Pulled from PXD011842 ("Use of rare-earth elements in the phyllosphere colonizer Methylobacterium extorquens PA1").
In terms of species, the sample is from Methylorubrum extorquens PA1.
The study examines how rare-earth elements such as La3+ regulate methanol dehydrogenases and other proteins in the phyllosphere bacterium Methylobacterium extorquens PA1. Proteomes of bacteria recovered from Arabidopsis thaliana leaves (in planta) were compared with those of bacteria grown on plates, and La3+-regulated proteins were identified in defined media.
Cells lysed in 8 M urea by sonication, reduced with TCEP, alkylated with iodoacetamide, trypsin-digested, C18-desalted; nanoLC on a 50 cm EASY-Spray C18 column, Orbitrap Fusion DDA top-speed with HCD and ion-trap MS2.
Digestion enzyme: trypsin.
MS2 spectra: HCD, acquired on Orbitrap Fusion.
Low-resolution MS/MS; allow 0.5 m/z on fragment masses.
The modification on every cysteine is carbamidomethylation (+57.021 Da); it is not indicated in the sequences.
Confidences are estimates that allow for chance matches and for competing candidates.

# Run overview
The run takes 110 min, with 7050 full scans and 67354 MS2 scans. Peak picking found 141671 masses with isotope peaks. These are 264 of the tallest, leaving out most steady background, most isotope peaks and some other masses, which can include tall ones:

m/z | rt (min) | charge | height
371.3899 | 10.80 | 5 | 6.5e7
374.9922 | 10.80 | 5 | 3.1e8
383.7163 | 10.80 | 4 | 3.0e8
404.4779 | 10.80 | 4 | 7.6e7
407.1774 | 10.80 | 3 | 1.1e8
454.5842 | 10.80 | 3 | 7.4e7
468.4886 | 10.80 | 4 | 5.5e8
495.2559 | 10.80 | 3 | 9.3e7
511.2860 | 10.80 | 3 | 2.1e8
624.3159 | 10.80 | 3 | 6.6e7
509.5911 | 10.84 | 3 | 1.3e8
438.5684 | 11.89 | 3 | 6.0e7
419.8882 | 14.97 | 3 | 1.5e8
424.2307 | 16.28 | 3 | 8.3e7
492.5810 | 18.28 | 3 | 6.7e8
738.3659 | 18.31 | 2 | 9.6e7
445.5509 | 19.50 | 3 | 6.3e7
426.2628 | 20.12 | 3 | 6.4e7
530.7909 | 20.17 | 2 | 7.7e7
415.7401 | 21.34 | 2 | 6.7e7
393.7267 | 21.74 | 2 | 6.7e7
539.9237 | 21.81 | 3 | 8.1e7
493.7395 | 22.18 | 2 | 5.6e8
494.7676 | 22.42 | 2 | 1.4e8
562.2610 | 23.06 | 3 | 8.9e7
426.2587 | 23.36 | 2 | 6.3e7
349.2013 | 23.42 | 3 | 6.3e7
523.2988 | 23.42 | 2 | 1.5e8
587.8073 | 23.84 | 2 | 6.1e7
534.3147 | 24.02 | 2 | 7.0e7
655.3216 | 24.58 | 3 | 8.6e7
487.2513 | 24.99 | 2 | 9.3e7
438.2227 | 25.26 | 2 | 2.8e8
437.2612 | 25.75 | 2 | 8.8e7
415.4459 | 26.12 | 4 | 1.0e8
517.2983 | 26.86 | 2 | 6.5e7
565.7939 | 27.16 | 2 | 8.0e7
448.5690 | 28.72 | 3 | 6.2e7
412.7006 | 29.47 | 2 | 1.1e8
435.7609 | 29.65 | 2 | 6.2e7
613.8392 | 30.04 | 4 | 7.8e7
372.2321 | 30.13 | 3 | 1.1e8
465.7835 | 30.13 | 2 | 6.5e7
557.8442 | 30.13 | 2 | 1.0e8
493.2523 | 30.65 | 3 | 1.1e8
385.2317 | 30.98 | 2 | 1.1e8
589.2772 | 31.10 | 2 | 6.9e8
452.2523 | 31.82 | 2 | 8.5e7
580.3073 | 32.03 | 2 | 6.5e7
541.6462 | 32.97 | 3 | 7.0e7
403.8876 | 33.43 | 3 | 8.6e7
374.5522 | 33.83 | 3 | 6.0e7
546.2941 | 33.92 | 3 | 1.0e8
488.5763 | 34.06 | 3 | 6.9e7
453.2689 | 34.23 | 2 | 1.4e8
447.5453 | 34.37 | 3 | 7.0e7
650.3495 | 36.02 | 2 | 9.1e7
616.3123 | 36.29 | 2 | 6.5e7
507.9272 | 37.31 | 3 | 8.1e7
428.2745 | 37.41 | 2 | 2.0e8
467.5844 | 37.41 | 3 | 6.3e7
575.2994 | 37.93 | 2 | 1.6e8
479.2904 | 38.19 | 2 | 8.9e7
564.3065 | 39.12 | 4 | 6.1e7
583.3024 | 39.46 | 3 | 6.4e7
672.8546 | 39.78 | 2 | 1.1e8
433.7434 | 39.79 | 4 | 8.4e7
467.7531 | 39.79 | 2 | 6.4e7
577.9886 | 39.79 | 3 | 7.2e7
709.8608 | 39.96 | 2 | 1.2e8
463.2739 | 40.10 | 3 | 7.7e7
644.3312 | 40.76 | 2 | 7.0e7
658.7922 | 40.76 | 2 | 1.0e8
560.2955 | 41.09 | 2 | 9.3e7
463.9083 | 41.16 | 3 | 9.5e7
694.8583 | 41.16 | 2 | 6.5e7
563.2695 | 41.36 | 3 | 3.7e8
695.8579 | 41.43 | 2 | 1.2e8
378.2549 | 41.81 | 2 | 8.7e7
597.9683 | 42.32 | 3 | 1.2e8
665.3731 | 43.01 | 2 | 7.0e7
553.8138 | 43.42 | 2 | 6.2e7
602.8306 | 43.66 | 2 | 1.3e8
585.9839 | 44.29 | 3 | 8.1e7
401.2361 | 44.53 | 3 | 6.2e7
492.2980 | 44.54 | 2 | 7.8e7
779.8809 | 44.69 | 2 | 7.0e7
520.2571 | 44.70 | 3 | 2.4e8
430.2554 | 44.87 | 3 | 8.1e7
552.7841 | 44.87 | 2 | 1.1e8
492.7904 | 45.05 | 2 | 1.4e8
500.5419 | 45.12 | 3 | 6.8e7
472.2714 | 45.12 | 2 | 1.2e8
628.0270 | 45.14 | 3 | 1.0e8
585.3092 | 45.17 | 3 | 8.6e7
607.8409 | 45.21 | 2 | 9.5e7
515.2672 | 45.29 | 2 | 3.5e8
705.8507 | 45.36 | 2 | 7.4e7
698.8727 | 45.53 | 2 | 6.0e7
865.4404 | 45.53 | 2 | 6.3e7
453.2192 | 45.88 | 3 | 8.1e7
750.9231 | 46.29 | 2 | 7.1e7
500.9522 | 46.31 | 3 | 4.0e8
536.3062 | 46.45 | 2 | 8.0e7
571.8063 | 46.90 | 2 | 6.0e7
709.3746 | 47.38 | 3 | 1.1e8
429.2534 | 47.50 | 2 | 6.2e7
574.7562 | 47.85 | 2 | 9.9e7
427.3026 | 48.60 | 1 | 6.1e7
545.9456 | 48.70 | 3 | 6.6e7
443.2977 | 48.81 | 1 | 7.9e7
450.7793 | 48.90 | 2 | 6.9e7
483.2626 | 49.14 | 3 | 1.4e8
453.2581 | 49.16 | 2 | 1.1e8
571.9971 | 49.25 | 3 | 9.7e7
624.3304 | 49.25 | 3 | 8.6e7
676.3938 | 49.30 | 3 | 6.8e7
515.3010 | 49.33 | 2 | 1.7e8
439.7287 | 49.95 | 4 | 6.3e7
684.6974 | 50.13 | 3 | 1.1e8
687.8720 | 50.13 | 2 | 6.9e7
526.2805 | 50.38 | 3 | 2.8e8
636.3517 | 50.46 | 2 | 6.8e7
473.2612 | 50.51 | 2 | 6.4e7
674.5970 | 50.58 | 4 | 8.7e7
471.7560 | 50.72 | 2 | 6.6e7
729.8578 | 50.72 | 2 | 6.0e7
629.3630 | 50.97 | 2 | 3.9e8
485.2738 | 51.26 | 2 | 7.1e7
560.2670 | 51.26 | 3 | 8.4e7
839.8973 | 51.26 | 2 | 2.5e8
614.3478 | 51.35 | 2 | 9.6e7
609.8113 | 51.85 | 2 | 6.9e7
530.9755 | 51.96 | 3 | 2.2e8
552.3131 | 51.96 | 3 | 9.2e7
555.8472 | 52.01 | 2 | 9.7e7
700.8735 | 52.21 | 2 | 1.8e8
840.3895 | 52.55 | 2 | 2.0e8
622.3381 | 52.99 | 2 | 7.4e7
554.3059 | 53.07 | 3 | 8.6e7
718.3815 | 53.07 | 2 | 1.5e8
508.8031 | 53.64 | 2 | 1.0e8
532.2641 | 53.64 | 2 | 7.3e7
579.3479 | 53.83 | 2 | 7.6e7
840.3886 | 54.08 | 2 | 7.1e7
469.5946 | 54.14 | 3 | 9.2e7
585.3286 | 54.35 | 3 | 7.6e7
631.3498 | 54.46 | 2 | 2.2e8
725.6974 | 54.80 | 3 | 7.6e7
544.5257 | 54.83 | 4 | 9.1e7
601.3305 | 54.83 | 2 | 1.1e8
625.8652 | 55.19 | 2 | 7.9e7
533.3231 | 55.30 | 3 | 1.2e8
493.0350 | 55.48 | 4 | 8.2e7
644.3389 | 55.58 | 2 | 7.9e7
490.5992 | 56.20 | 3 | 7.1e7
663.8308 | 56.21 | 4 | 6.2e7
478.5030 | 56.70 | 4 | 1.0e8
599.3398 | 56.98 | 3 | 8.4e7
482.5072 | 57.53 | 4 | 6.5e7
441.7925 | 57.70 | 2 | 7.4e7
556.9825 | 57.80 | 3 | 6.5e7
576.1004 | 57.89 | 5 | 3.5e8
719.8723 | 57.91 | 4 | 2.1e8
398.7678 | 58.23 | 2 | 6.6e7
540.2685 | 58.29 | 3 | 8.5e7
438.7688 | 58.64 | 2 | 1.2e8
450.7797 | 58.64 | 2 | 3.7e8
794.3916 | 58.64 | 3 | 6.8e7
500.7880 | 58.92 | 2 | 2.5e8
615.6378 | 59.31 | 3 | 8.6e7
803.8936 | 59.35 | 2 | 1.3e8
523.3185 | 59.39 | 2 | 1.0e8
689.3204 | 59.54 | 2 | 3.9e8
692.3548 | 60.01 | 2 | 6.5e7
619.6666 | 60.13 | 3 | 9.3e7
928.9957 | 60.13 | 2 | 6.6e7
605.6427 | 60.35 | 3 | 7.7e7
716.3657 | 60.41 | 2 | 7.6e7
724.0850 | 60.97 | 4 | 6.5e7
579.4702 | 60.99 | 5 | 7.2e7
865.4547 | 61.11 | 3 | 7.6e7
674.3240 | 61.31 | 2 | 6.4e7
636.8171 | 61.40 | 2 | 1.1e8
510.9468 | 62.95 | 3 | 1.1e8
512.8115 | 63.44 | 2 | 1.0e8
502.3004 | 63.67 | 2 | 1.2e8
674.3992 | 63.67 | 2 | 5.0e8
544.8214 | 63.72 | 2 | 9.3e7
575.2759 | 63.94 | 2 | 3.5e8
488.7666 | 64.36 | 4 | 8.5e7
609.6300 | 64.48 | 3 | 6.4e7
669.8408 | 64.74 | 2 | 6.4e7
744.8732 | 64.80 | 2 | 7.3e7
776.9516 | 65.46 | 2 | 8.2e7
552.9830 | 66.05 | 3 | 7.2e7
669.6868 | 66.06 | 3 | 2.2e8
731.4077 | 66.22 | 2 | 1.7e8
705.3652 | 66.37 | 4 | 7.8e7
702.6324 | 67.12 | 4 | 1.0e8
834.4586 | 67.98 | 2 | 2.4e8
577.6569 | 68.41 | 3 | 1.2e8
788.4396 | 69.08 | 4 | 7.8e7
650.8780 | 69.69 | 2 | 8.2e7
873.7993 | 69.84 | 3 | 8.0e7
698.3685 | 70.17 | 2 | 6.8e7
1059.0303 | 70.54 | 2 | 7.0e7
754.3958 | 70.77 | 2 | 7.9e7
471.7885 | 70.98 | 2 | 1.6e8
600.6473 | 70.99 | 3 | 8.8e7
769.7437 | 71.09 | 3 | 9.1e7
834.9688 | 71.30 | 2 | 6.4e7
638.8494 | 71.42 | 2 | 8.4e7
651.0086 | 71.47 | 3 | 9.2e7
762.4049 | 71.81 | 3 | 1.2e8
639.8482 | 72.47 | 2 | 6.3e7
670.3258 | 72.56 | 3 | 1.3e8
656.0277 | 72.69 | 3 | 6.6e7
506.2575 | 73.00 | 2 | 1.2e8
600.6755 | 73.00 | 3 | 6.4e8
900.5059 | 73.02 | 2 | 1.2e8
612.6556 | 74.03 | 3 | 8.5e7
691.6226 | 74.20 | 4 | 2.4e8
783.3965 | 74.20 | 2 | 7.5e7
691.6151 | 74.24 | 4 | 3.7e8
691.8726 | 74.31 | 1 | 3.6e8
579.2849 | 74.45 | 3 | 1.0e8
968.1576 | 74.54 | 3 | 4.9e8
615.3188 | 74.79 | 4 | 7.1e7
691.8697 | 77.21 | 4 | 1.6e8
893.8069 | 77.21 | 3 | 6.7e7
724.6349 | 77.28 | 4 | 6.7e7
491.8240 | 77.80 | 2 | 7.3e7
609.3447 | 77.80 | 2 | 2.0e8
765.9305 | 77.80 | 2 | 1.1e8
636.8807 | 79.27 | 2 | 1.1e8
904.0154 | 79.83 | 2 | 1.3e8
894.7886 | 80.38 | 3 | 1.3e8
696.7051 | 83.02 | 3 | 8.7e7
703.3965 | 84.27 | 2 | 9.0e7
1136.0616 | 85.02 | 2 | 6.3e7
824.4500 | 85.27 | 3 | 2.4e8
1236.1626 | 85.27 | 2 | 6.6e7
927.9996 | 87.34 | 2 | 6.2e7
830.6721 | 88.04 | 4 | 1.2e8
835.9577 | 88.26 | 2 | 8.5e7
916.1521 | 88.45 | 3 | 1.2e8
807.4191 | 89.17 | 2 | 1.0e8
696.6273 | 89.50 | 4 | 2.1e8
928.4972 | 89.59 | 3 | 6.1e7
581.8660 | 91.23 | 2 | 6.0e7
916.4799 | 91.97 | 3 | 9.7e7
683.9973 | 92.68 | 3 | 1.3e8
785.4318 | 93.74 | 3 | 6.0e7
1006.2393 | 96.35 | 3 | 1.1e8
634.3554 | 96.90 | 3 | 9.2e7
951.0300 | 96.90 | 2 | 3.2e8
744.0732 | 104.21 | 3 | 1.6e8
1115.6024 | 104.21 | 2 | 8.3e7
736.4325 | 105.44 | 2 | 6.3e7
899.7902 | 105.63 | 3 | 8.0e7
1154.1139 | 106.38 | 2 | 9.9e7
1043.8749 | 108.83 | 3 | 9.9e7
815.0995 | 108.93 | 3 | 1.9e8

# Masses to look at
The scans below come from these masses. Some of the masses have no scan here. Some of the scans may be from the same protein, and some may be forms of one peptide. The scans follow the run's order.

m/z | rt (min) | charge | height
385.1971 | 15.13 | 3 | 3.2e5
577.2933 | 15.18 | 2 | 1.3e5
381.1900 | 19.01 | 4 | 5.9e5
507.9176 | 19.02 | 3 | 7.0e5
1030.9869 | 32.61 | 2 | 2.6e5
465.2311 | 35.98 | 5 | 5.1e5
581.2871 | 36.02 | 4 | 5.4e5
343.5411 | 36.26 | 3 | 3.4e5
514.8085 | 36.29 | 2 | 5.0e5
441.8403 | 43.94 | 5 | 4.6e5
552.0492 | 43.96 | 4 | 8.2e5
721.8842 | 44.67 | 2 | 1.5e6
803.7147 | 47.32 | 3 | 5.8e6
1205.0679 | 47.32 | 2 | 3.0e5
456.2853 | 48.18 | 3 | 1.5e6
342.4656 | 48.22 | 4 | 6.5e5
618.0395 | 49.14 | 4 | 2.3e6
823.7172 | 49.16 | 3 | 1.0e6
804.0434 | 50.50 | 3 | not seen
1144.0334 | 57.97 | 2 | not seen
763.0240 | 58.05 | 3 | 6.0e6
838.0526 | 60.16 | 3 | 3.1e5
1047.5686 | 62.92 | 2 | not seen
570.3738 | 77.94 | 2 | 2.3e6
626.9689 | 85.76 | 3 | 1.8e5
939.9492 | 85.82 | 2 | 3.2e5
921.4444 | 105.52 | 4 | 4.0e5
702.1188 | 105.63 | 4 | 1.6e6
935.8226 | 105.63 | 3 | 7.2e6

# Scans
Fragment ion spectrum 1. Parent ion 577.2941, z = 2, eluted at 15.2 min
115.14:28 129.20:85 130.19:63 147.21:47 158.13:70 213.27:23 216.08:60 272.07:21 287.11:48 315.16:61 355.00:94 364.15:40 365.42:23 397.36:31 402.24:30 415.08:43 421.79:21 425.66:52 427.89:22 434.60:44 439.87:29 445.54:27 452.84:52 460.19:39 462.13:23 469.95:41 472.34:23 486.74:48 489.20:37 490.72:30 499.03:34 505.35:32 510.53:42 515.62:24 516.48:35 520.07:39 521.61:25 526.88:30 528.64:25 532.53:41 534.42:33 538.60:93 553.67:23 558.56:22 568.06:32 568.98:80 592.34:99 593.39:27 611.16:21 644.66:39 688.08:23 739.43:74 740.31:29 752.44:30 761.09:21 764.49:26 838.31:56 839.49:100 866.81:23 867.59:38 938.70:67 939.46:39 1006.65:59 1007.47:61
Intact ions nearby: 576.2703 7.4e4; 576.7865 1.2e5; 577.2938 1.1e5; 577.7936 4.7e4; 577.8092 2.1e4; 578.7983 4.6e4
Fragment matches: 147.21 = y1 +K, 505.35 = y4 +AMR, 592.34 = y5 +S, 739.43 = y6 +F, 867.59 = y7 +Q, 938.70 = y8 +A, 469.95 = y8++, 526.88 = y9++ +N, 216.08 = b2 +TN, 287.11 = b3 +A, 415.08 = b4 +Q, 1007.47 = b9, 568.06 = precursor-H2O++, 593.39 = y5 13C, 740.31 = y6 13C
Best match: TNAQFSAMRK - 0.99

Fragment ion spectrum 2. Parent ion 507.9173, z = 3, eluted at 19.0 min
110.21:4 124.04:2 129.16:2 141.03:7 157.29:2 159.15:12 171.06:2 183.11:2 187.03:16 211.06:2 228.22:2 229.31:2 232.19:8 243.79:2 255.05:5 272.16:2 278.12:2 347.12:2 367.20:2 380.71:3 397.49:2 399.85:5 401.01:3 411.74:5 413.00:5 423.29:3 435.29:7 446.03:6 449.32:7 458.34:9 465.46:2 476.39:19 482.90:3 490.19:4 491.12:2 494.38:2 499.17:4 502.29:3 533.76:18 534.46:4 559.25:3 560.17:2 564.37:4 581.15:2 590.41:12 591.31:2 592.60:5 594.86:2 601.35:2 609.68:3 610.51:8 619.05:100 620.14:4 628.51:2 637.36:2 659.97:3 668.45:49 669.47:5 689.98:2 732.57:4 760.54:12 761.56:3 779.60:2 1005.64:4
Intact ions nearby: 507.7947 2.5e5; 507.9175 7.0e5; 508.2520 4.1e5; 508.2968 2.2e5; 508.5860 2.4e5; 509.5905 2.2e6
Fragment matches: 232.19 = y2 +GR, 458.34 = y4 +PE, 411.74 = y7++ +AHR, 476.39 = y8++ +E, 533.76 = y9++ +D, 590.41 = y10++ +L, 619.05 = y11++ +G, 668.45 = y12++ +V, 187.03 = b2 +GE, 159.15 = a2, 110.21 = immonium H
Best match: GEVGLDEAHRPEGR - 0.99

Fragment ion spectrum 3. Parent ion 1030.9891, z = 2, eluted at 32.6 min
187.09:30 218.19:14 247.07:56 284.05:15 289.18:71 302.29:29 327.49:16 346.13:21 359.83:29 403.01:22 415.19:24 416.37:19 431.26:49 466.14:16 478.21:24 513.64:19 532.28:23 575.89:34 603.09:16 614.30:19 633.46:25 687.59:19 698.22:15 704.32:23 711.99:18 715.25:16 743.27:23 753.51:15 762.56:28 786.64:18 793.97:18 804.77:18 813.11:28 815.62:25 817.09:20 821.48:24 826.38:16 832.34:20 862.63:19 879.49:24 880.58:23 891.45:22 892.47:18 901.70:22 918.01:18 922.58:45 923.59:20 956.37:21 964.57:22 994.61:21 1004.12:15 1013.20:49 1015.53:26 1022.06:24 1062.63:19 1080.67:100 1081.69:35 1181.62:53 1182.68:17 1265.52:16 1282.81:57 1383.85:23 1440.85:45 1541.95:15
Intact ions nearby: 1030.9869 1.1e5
Fragment matches: 218.19 = y2 +AK, 289.18 = y3 +A, 431.26 = y5 +AA, 532.28 = y6 +T, 633.46 = y7 +T, 821.48 = y9 +ST, 922.58 = y10 +T, 1080.67 = y12 +GT, 1181.62 = y13 +T, 1282.81 = y14 +T, 1383.85 = y15 +T, 1440.85 = y16 +G, 1541.95 = y17 +T, 247.07 = b2 +MD, 346.13 = b3 +V, 1062.63 = y12-H2O, 415.19 = b4-H2O, 862.63 = b9-H2O, 1022.06 = precursor-H2O++, 923.59 = y10 13C, 1081.69 = y12 13C, 1182.68 = y13 13C
Best match: MDVSSTGTTTGTTSTTTAAAAK - 0.99

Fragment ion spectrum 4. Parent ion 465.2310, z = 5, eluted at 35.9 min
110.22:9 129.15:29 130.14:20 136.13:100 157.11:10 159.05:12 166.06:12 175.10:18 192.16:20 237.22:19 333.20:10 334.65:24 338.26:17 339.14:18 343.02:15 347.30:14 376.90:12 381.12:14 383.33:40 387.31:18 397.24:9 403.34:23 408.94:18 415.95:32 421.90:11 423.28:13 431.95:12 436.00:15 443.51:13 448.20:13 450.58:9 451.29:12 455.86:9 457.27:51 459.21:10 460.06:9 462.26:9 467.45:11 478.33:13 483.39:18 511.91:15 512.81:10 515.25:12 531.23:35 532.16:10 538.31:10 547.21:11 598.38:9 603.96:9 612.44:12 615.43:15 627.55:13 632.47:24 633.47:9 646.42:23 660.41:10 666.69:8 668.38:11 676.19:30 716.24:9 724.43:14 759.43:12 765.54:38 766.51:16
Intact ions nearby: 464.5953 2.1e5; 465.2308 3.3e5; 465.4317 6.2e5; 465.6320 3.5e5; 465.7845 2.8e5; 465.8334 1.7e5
Fragment matches: 175.10 = y1 +R, 531.23 = y5, 668.38 = y6 +H, 765.54 = y7 +P, 383.33 = y7++, 603.96 = y11++, 632.47 = y12++ +G, 724.43 = y14++ +PS, 157.11 = y1-H2O, 110.22 = immonium H, 136.13 = immonium Y, 159.05 = immonium W, 532.16 = y5 13C, 766.51 = y7 13C
Best match: YTVHWTSPSGPSKEPHDLGAR - 0.99

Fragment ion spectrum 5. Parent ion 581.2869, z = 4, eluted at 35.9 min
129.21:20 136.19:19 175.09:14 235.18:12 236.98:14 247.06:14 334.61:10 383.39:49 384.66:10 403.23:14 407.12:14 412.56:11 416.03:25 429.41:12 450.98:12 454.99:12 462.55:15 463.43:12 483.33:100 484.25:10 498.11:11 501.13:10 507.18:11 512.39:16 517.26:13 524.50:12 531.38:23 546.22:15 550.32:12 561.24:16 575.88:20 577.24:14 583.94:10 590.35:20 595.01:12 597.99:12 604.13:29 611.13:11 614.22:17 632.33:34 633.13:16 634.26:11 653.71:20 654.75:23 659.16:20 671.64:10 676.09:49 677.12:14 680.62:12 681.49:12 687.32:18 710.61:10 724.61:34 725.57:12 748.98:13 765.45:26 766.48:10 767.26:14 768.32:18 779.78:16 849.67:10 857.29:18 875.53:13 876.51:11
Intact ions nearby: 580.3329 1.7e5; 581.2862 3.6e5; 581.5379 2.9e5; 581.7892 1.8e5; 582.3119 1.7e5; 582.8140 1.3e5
The same neutral mass as scan 4, at another charge and at about the same time. The peaks in common include that scan's y1, y5, y7, y7++, y11++, y12++ and y14++.
Fragment matches: 175.09 = y1 +R, 531.38 = y5, 765.45 = y7 +PH, 383.39 = y7++, 604.13 = y11++, 632.33 = y12++ +G, 676.09 = y13++ +S, 724.61 = y14++ +P, 501.13 = b4, 687.32 = b5 +W, 875.53 = b7 +TS, 483.33 = y14+++ or b4-H2O, 136.19 = immonium Y, 766.48 = y7 13C
Best match: YTVHWTSPSGPSKEPHDLGAR - 0.99

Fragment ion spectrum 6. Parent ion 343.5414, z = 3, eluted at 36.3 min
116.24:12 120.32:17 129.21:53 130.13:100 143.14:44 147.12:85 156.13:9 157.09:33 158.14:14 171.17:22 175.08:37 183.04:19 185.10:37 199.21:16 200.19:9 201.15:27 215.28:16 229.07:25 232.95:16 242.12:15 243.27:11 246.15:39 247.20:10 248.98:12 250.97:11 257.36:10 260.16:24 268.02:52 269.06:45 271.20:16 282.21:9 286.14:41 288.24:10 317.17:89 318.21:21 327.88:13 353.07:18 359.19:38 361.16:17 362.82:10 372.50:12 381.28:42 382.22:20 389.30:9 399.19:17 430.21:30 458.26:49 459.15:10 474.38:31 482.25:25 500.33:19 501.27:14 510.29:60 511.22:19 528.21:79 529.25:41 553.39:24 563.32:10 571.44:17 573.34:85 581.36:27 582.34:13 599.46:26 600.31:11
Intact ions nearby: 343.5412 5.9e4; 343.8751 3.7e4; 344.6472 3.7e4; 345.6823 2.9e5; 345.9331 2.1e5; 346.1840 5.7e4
Fragment matches: 147.12 = y1 +K, 260.16 = y2 +L, 317.17 = y3 +G, 430.21 = y4 +L, 372.50 = y7++ +LEA, 286.14 = b2 +ER, 399.19 = b3 +L, 528.21 = b4 +E
Best match: ERLEALGLK - 0.99

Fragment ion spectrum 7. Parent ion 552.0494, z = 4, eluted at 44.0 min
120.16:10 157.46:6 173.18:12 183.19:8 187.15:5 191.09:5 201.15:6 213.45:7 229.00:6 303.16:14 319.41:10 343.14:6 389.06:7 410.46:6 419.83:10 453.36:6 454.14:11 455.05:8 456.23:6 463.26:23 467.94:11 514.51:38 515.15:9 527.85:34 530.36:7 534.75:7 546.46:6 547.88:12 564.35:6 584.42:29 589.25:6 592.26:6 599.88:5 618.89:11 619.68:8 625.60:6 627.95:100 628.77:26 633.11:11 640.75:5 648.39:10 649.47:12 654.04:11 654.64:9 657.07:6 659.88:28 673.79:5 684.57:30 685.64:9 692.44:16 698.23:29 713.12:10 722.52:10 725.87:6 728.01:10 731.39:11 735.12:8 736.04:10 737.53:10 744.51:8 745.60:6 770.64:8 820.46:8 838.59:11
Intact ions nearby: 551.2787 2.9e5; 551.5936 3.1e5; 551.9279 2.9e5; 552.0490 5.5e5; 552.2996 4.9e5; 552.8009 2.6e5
Fragment matches: 463.26 = y7++, 527.85 = y8++ +E, 584.42 = y9++ +L, 627.95 = y10++ +S, 684.57 = y11++ +L, 735.12 = y12++ +T, 770.64 = y13++ +A, 659.88 = y17+++, 698.23 = y18+++ +D, 737.53 = b7, 838.59 = b8 +T, 419.83 = b8++, 648.39 = b6-H2O, 820.46 = b8-H2O, 201.15 = a2, 547.88 = precursor-H2O++++
Best match: LDARPIATLSLEAQERHER - 0.99

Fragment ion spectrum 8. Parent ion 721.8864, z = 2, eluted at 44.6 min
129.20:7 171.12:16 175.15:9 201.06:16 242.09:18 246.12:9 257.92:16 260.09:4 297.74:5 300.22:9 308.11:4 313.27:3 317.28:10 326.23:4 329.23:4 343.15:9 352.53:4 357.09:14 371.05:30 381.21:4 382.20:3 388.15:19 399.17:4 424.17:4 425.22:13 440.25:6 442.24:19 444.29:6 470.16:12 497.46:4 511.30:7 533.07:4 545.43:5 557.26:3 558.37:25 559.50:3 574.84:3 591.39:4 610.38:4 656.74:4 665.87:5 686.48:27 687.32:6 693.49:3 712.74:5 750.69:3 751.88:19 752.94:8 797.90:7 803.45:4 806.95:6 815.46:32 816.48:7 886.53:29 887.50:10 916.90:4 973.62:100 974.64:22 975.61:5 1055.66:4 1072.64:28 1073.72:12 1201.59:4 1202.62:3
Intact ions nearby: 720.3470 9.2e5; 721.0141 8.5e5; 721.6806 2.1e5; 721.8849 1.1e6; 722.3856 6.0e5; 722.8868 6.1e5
Fragment matches: 175.15 = y1 +R, 246.12 = y2 +A, 317.28 = y3 +A, 388.15 = y4 +A, 558.37 = y6 +GI, 686.48 = y7 +Q, 815.46 = y8 +E, 886.53 = y9 +A, 973.62 = y10 +S, 1072.64 = y11 +V, 1201.59 = y12 +E, 171.12 = b2 +LG, 242.09 = b3 +A, 371.05 = b4 +E, 470.16 = b5 +V, 557.26 = b6 +S, 300.22 = y3-NH3, 610.38 = b7-H2O, 343.15 = a4, 442.24 = a5, 559.50 = y6 13C, 687.32 = y7 13C, 816.48 = y8 13C, 887.50 = y9 13C, 974.64 = y10 13C, 1073.72 = y11 13C, 1202.62 = y12 13C
Best match: LGAEVSAEQGIAAAR - 0.99

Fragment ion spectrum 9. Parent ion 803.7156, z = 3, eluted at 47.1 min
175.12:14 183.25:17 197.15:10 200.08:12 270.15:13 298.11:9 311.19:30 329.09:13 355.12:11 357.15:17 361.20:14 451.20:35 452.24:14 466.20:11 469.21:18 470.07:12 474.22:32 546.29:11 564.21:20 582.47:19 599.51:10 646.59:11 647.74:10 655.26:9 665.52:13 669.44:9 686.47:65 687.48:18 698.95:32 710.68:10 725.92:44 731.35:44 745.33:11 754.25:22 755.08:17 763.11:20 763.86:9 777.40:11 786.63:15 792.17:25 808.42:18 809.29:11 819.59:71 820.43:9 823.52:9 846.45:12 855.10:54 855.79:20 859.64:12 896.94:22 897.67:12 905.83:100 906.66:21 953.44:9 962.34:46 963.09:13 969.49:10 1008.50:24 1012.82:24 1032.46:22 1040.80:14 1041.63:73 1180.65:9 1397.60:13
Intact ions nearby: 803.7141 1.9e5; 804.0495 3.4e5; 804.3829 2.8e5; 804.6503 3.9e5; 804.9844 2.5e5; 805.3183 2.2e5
Fragment matches: 175.12 = y1 +R, 361.20 = y3 +AD, 474.22 = y4 +I, 686.47 = y6 +PD, 823.52 = y7 +H, 1180.65 = y10 +NEN, 655.26 = y11++ +E, 698.95 = y12++ +S, 763.11 = y13++ +Q, 819.59 = y14++ +L, 855.10 = y15++ +A, 905.83 = y16++ +T, 962.34 = y17++ +L, 1012.82 = y18++ +T, 329.09 = b3 +EAQ, 311.19 = b3-H2O, 469.21 = b5-H2O or y8++, 687.48 = y6 13C
Best match: EAQGTLTALQSENENHPDIADR - 0.99

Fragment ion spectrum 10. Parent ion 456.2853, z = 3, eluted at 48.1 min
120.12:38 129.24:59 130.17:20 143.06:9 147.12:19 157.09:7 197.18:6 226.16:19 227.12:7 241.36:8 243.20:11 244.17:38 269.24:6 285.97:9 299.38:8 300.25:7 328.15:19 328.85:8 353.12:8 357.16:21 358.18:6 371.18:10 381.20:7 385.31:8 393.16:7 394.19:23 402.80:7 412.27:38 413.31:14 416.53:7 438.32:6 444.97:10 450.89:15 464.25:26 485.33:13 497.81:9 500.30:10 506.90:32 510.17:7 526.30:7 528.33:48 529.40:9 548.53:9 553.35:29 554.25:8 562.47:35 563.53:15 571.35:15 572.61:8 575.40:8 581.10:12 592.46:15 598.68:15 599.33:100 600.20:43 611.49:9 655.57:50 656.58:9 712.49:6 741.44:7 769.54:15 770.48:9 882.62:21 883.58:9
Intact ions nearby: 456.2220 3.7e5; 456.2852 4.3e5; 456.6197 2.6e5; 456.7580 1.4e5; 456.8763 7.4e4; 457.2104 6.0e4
Compared with scan 6, the neutral mass is about 338.23 Da heavier. Recurring here: scan 6's b4 and y1. Moved by the same mass: that scan's y2 to 598.68 (y5 here), y3 to 655.57 (y6 here).
Fragment matches: 147.12 = y1 +K, 244.17 = y2 +P, 485.33 = y4 +KL, 243.20 = y4++, 598.68 = y5 +L, 655.57 = y6 +G, 328.15 = y6++, 528.33 = b4, 599.33 = b5 +A, 712.49 = b6 +L, 769.54 = b7 +G, 882.62 = b8 +L, 562.47 = b10++ +KL, 129.24 = y1-H2O, 226.16 = y2-H2O, 269.24 = b2-NH3, 381.20 = b3-H2O, 553.35 = b10-H2O++, 371.18 = a3, 500.30 = a4, 571.35 = a5, 357.16 = y3 or b6++, 529.40 = b4 13C, 600.20 = b5 13C, 656.58 = y6 13C, 770.48 = b7 13C, 883.58 = b8 13C
Best match: ERLEALGLKLPK - 0.99

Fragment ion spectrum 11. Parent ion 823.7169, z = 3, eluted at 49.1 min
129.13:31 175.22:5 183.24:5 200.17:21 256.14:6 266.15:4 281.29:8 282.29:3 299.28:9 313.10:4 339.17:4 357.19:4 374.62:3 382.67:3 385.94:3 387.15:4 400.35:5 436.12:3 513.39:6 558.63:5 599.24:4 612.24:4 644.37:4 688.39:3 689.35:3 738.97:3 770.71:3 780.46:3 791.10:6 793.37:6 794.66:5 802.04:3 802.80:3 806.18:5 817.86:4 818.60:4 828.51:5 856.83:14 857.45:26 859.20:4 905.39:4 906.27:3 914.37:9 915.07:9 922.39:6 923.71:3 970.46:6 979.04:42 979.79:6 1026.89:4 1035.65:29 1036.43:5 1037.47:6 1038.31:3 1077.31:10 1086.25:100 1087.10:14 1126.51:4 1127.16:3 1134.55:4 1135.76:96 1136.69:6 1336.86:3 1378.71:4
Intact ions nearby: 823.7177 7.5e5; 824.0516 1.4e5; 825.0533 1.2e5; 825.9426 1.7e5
Fragment matches: 175.22 = y1 +R, 793.37 = y6, 922.39 = y7 +E, 1037.47 = y8 +D, 828.51 = y13++, 856.83 = y14++ +G, 914.37 = y15++ +D, 979.04 = y16++ +E, 1035.65 = y17++ +I, 1086.25 = y18++ +T, 1135.76 = y19++ +V, 200.17 = b2 +AK, 299.28 = b3 +V, 400.35 = b4 +T, 513.39 = b5 +I, 1134.55 = y9-H2O, 183.24 = b2-NH3, 281.29 = b3-H2O, 1077.31 = y18-H2O++ or y18-NH3++, 1038.31 = y8 13C
Best match: AKVTIEDGYRPSDDEPFMNER - 0.99

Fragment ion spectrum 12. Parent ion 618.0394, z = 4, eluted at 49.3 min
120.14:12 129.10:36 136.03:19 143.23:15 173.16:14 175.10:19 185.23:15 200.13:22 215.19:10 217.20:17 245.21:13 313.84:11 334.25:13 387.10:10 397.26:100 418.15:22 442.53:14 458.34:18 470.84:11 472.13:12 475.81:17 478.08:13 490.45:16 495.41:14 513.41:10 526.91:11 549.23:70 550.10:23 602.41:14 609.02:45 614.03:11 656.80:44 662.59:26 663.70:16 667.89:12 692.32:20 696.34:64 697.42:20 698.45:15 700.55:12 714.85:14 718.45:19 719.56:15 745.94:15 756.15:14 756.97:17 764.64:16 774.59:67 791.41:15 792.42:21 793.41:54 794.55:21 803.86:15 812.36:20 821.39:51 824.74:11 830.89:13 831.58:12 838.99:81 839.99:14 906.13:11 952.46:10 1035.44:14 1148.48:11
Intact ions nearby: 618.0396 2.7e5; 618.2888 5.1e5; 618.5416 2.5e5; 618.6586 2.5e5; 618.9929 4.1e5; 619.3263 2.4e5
Same neutral mass as scan 11, in a different charge state and at about the same time. Recurring here: scan 11's b2, b5, y1, y6 and y17++.
Fragment matches: 175.10 = y1 +R, 418.15 = y3 +NE, 549.23 = y4 +M, 696.34 = y5 +F, 793.41 = y6 +P, 397.26 = y6++, 1035.44 = y17++, 200.13 = b2 +AK, 513.41 = b5 +VTI, 774.59 = b14++, 838.99 = b15++ +E, 1148.48 = b20++, 495.41 = b5-H2O, 120.14 = immonium F, 136.03 = immonium Y, 550.10 = y4 13C, 697.42 = y5 13C, 794.55 = y6 13C
Best match: AKVTIEDGYRPSDDEPFMNER - 0.99

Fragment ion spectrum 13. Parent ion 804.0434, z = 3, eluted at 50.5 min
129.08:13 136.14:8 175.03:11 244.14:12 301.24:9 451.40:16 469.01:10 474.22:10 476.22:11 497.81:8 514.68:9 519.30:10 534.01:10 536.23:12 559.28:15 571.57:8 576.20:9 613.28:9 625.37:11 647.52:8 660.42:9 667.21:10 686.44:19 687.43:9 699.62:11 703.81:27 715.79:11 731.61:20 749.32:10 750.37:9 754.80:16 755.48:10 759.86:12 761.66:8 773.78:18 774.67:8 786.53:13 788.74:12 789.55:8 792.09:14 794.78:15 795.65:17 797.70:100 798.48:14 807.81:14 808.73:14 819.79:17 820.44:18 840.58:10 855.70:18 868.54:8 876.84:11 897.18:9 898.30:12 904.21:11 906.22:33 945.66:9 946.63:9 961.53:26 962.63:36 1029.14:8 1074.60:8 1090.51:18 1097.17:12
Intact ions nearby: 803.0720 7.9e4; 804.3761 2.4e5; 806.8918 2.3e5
Fragment matches: 175.03 = y1 +R, 474.22 = y4 +IAD, 686.44 = y6 +PD, 699.62 = y12++, 819.79 = y14++ +LQ, 855.70 = y15++ +A, 906.22 = y16++ +T, 962.63 = y17++ +L, 868.54 = b9-NH3, 301.24 = a3, 797.70 = precursor-H2O+++, 687.43 = y6 13C
Best match: EAQGTLTALQSEN[Deamidated]ENHPDIADR - 0.40 / EAQGTLTALQSENEN[Deamidated]HPDIADR - 0.35

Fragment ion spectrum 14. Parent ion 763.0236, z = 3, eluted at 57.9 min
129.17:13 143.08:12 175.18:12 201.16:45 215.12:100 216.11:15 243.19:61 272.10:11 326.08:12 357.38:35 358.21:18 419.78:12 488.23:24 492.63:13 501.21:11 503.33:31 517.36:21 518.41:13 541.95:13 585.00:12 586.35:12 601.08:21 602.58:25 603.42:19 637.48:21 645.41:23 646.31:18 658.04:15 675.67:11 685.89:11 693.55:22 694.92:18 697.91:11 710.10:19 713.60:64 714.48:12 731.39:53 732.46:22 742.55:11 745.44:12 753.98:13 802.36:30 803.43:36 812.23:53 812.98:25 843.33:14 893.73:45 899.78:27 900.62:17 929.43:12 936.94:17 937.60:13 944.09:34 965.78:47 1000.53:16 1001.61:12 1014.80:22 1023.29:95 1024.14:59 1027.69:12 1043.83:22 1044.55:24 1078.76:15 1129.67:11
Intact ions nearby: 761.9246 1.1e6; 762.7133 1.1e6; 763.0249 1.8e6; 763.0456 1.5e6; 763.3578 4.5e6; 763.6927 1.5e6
Fragment matches: 175.18 = y1 +R, 503.33 = y4 +SLK, 713.60 = y6 +PI, 357.38 = y6++, 899.78 = y8 +GE, 1000.53 = y9 +T, 1129.67 = y10 +E, 710.10 = y12++ +CE, 812.23 = y14++ +GF, 541.95 = y14+++, 893.73 = y15++ +Y, 965.78 = y17++ +GS, 1023.29 = y18++ +D, 243.19 = b2 +LE, 694.92 = b12++, 685.89 = b12-H2O++, 215.12 = a2, 714.48 = y6 13C, 900.62 = y8 13C, 1001.61 = y9 13C
Best match: LEDGSYGFCEETGEPISLKR - 0.99

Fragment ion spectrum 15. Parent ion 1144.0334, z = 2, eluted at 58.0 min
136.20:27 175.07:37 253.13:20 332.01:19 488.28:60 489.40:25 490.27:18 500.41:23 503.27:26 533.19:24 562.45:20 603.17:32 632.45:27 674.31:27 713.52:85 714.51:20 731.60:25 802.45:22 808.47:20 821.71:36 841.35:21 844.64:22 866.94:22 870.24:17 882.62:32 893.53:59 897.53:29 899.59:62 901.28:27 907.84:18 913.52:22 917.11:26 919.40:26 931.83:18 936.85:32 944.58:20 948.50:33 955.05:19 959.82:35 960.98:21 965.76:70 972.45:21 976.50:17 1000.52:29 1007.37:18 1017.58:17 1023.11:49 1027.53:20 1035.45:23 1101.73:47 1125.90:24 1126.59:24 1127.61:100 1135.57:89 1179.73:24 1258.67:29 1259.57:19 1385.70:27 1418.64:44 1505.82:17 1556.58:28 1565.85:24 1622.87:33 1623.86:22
Same neutral mass as scan 14, at another charge and at about the same time. Recurring here: that scan's y1, y4, y6, y8, y9, y15++, y17++ and y18++.
Fragment matches: 175.07 = y1 +R, 503.27 = y4 +SLK, 713.52 = y6 +PI, 899.59 = y8 +GE, 1000.52 = y9 +T, 1258.67 = y11 +EE, 1418.64 = y12 +C, 1565.85 = y13 +F, 1622.87 = y14 +G, 893.53 = y15++ +Y, 936.85 = y16++ +S, 965.76 = y17++ +G, 1023.11 = y18++ +D, 1556.58 = b14-H2O, 841.35 = a8, 136.20 = immonium Y, 714.51 = y6 13C, 1259.57 = y11 13C, 1623.86 = y14 13C
Best match: LEDGSYGFCEETGEPISLKR - 0.99

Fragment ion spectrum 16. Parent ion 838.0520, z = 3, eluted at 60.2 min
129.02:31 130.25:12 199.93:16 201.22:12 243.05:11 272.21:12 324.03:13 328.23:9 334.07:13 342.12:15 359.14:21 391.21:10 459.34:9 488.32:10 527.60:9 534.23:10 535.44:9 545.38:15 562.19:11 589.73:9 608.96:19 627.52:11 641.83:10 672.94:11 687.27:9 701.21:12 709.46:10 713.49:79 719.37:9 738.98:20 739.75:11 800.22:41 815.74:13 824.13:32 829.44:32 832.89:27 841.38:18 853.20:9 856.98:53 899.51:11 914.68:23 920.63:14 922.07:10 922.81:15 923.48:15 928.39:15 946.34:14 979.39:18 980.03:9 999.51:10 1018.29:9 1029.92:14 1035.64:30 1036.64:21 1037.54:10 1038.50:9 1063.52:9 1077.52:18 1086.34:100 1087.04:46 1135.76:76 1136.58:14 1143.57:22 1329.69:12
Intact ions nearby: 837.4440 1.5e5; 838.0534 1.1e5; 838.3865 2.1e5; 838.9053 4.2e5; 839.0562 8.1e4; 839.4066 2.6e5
Fragment matches: no assignments
Best match: unknown

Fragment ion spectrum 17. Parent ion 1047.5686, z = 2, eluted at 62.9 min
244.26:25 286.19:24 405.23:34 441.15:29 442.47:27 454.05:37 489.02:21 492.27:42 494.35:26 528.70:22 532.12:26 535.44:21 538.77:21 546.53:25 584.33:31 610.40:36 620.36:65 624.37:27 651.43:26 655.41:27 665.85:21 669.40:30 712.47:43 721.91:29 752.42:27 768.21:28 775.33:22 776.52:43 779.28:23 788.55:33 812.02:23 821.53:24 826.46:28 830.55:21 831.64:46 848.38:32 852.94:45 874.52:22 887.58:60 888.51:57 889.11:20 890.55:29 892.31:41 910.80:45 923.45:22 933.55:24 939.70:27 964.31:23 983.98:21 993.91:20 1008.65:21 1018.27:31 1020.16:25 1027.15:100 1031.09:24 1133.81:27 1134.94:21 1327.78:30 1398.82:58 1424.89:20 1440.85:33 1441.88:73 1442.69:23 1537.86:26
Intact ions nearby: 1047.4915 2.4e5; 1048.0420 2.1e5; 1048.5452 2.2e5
Fragment matches: no assignments
Best match: unknown

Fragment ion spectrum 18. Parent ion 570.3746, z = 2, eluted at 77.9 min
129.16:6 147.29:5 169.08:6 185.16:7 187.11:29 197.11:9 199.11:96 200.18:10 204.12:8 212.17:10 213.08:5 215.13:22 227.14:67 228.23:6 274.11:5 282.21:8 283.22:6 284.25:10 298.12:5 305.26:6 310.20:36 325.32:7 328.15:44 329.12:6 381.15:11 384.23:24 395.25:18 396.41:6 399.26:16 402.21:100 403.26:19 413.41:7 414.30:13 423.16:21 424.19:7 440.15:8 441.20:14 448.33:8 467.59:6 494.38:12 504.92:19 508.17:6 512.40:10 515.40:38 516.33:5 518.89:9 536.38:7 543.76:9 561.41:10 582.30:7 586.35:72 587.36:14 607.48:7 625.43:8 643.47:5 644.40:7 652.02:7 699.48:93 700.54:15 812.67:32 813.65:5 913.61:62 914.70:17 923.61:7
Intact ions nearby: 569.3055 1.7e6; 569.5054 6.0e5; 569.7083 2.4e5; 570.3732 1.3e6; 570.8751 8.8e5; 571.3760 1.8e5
Fragment matches: no assignments
Best match: unassigned

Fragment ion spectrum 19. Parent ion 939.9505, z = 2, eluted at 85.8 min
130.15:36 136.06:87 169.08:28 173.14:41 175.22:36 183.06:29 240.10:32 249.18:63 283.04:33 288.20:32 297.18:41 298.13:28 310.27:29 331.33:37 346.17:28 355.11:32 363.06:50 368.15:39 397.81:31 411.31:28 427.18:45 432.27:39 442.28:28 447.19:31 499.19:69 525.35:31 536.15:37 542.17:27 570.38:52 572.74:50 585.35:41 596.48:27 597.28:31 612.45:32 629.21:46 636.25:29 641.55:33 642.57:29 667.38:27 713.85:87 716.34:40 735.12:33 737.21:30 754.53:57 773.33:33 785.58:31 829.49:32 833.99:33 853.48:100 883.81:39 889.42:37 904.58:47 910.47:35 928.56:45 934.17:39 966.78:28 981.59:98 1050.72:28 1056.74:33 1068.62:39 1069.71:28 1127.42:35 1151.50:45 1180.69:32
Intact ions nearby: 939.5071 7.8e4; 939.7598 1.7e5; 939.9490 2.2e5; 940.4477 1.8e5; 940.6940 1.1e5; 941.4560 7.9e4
Fragment matches: 249.18 = y2 +TE, 536.15 = y5 +TAD, 169.08 = b2 +AP, 240.10 = b3 +A, 368.15 = b4 +Q, 499.19 = b5 +M, 570.38 = b6 +A, 641.55 = b7 +A, 754.53 = b8 +L, 853.48 = b9 +V, 981.59 = b10 +Q, 346.17 = y3-H2O, 542.17 = a6, 136.06 = immonium Y
Best match: APAQMAALVQYAQTADTE - 0.99

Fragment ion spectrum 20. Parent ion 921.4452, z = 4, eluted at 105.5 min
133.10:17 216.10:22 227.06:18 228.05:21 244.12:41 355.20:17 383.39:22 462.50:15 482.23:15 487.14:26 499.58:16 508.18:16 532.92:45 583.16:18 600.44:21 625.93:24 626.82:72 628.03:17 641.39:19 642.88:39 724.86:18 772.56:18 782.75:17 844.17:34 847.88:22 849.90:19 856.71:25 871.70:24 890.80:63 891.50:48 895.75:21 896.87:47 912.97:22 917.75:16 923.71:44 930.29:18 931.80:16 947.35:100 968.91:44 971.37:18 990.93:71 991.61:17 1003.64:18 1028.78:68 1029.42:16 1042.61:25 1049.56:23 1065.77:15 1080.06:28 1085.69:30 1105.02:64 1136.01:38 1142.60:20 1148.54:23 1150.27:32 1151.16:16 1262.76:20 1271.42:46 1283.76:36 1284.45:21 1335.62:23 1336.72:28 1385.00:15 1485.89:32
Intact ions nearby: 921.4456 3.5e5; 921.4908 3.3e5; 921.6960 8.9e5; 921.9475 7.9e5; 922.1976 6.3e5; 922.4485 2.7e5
Fragment matches: 482.23 = y8++, 532.92 = y9++ +T, 782.75 = y14++, 968.91 = y18++, 1085.69 = y20++ +SF, 1150.27 = y21++ +E, 847.88 = y23+++ +EL, 871.70 = y24+++ +A, 1335.62 = y25++ +G, 890.80 = y25+++, 1385.00 = y26++ +V, 923.71 = y26+++, 947.35 = y27+++ +A, 1485.89 = y28++ +M, 990.93 = y28+++, 1028.78 = y29+++ +I, 244.12 = b2 +DQ, 487.14 = b4 +QD, 844.17 = b7 +LIM, 1142.60 = b11, 227.06 = b2-NH3, 583.16 = b5-NH3, 216.10 = a2, 1271.42 = b12 or y23++
Best match: DQQDLIMAVGAELESFGQEGAKADDTRVEEVFGK - 0.99

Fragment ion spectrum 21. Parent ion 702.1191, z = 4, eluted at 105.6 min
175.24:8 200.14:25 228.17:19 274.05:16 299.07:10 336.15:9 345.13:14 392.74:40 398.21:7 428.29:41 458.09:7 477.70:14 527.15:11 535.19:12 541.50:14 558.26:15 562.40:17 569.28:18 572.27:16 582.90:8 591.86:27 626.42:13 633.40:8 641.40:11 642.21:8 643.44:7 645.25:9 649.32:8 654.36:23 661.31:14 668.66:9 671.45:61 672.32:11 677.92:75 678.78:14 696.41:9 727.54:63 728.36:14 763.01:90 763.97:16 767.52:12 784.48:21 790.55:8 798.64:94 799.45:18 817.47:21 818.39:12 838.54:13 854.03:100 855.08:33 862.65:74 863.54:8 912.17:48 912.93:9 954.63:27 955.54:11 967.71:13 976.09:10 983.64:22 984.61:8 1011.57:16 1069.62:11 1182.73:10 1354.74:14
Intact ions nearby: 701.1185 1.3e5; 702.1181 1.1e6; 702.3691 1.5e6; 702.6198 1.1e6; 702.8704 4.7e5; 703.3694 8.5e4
Fragment matches: 175.24 = y1 +R, 562.40 = y4 +QCV, 661.31 = y5 +V, 817.47 = y7 +GV, 954.63 = y8 +H, 1069.62 = y9 +D, 1182.73 = y10 +L, 591.86 = y10++, 649.32 = y11++ +D, 1354.74 = y12 +G, 677.92 = y12++, 727.54 = y13++ +V, 763.01 = y14++ +A, 798.64 = y15++ +A, 862.65 = y16++ +Q, 912.17 = y17++ +V, 976.09 = y18++ +Q, 1011.57 = y19++ +A, 345.13 = b3 +LCA, 458.09 = b4 +L, 572.27 = b5 +N, 671.45 = b6 +V, 784.48 = b7 +L, 392.74 = b7++, 428.29 = b8++ +A, 983.64 = b9 +Q, 582.90 = y10-H2O++, 654.36 = b6-NH3, 767.52 = b7-NH3, 838.54 = b8-NH3, 274.05 = b2 or y2, 672.32 = b6 13C, 818.39 = y7 13C, 955.54 = y8 13C, 984.61 = b9 13C
Best match: LCALNVLAQVQAAVGDLDHGVVQCVR - 0.99

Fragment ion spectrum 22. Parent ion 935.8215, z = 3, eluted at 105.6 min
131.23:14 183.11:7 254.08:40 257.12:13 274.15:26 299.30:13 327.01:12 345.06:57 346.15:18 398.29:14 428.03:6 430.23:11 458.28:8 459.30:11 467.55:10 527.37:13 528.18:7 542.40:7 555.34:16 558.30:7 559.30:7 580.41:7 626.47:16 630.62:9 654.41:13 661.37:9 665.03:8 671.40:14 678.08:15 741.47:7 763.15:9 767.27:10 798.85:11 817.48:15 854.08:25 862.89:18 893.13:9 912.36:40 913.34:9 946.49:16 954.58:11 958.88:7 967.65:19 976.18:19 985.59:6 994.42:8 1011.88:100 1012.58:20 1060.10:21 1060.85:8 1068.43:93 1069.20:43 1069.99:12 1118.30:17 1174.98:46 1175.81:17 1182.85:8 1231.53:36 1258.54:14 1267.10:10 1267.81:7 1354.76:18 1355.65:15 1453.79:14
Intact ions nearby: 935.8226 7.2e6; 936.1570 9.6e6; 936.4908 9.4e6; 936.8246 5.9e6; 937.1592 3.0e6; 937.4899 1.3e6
Same neutral mass as scan 21, at another charge and at about the same time. Shared peaks include that scan's y12, y12++, y14++, y15++, y16++, y17++, y18++ and y19++.
Fragment matches: 661.37 = y5, 817.48 = y7 +GV, 954.58 = y8 +H, 1354.76 = y12, 678.08 = y12++, 1453.79 = y13 +V, 763.15 = y14++ +A, 798.85 = y15++ +A, 862.89 = y16++ +Q, 912.36 = y17++ +V, 976.18 = y18++ +Q, 1011.88 = y19++ +A, 1068.43 = y20++ +L, 1174.98 = y22++ +NV, 1231.53 = y23++ +L, 345.06 = b3 +LCA, 458.28 = b4 +L, 671.40 = b6 +NV, 555.34 = b5-NH3, 654.41 = b6-NH3, 430.23 = a4, 257.12 = y2-NH3 or b2-NH3, 274.15 = y2 or b2, 1267.10 = b24++ or y24++, 1355.65 = y12 13C
Best match: LCALNVLAQVQAAVGDLDHGVVQCVR - 0.98

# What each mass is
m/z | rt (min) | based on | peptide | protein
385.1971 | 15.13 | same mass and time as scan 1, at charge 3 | TNAQFSAMRK | dctP
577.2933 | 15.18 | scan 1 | TNAQFSAMRK | dctP
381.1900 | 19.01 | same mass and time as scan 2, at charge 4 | GEVGLDEAHRPEGR | DUF2125 domain-containing protein (A0A1S1P8T8)
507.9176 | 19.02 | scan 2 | GEVGLDEAHRPEGR | DUF2125 domain-containing protein (A0A1S1P8T8)
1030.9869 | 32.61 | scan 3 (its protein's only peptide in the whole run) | MDVSSTGTTTGTTSTTTAAAAK | flgD (rests on one peptide)
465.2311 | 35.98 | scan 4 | YTVHWTSPSGPSKEPHDLGAR | Uncharacterized protein (B7KXU5)
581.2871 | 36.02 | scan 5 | YTVHWTSPSGPSKEPHDLGAR | Uncharacterized protein (B7KXU5)
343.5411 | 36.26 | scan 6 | ERLEALGLK | Endoribonuclease L-PSP (A0A1S1P1T9)
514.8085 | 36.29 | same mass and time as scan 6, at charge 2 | ERLEALGLK | Endoribonuclease L-PSP (A0A1S1P1T9)
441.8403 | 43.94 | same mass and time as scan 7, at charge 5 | LDARPIATLSLEAQERHER | dksA
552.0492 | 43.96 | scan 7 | LDARPIATLSLEAQERHER | dksA
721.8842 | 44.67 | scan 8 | LGAEVSAEQGIAAAR | Endoribonuclease L-PSP (A0A1S1P1T9)
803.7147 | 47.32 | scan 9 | EAQGTLTALQSENENHPDIADR | dksA
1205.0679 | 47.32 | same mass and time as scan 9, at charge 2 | EAQGTLTALQSENENHPDIADR | dksA
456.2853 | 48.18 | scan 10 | ERLEALGLKLPK | Endoribonuclease L-PSP (A0A1S1P1T9)
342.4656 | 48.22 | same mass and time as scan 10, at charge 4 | ERLEALGLKLPK | Endoribonuclease L-PSP (A0A1S1P1T9)
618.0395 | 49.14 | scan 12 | AKVTIEDGYRPSDDEPFMNER | dksA
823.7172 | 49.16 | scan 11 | AKVTIEDGYRPSDDEPFMNER | dksA
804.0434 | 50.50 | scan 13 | EAQGTLTALQSEN[Deamidated]ENHPDIADR (only a guess) | dksA, if the peptide is right
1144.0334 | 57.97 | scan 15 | LEDGSYGFCEETGEPISLKR | dksA
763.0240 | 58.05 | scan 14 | LEDGSYGFCEETGEPISLKR | dksA
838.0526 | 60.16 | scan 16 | not assigned | -
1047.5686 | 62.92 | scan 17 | not assigned | -
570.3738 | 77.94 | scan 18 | not assigned | -
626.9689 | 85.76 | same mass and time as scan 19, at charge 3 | APAQMAALVQYAQTADTE | Uncharacterized protein (B7KXU5)
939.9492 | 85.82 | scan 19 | APAQMAALVQYAQTADTE | Uncharacterized protein (B7KXU5)
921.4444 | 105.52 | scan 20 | DQQDLIMAVGAELESFGQEGAKADDTRVEEVFGK | dctP
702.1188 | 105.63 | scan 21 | LCALNVLAQVQAAVGDLDHGVVQCVR | Endoribonuclease L-PSP (A0A1S1P1T9)
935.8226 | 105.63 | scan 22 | LCALNVLAQVQAAVGDLDHGVVQCVR | Endoribonuclease L-PSP (A0A1S1P1T9)

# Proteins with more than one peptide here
- Scans 1 and 20: 2 peptides of C4-dicarboxylate ABC transporter (dctP, A0A1S1P477, Methylorubrum extorquens). These scans cover residues 81-90 and 261-294 of its 340 residues.
- Scans 4, 5 and 19: 2 peptides of Uncharacterized protein (Mchl_3885, B7KXU5, Methylorubrum extorquens). These scans cover residues 16-36 and 64-81 of its 81 residues.
- Scans 6, 8, 10, 21 and 22: 4 peptides of Endoribonuclease L-PSP (BK022_25960, A0A1S1P1T9, Methylorubrum extorquens). These scans cover residues 6-17 and 57-97 of its 157 residues.
- Scans 7, 9, 11, 12, 14 and 15: 4 peptides of RNA polymerase-binding transcription factor DksA (dksA, A0A1S1P8R3, Methylorubrum extorquens). These scans cover residues 2-22, 41-62 and 93-131 of its 139 residues. Scan 13 may belong here too.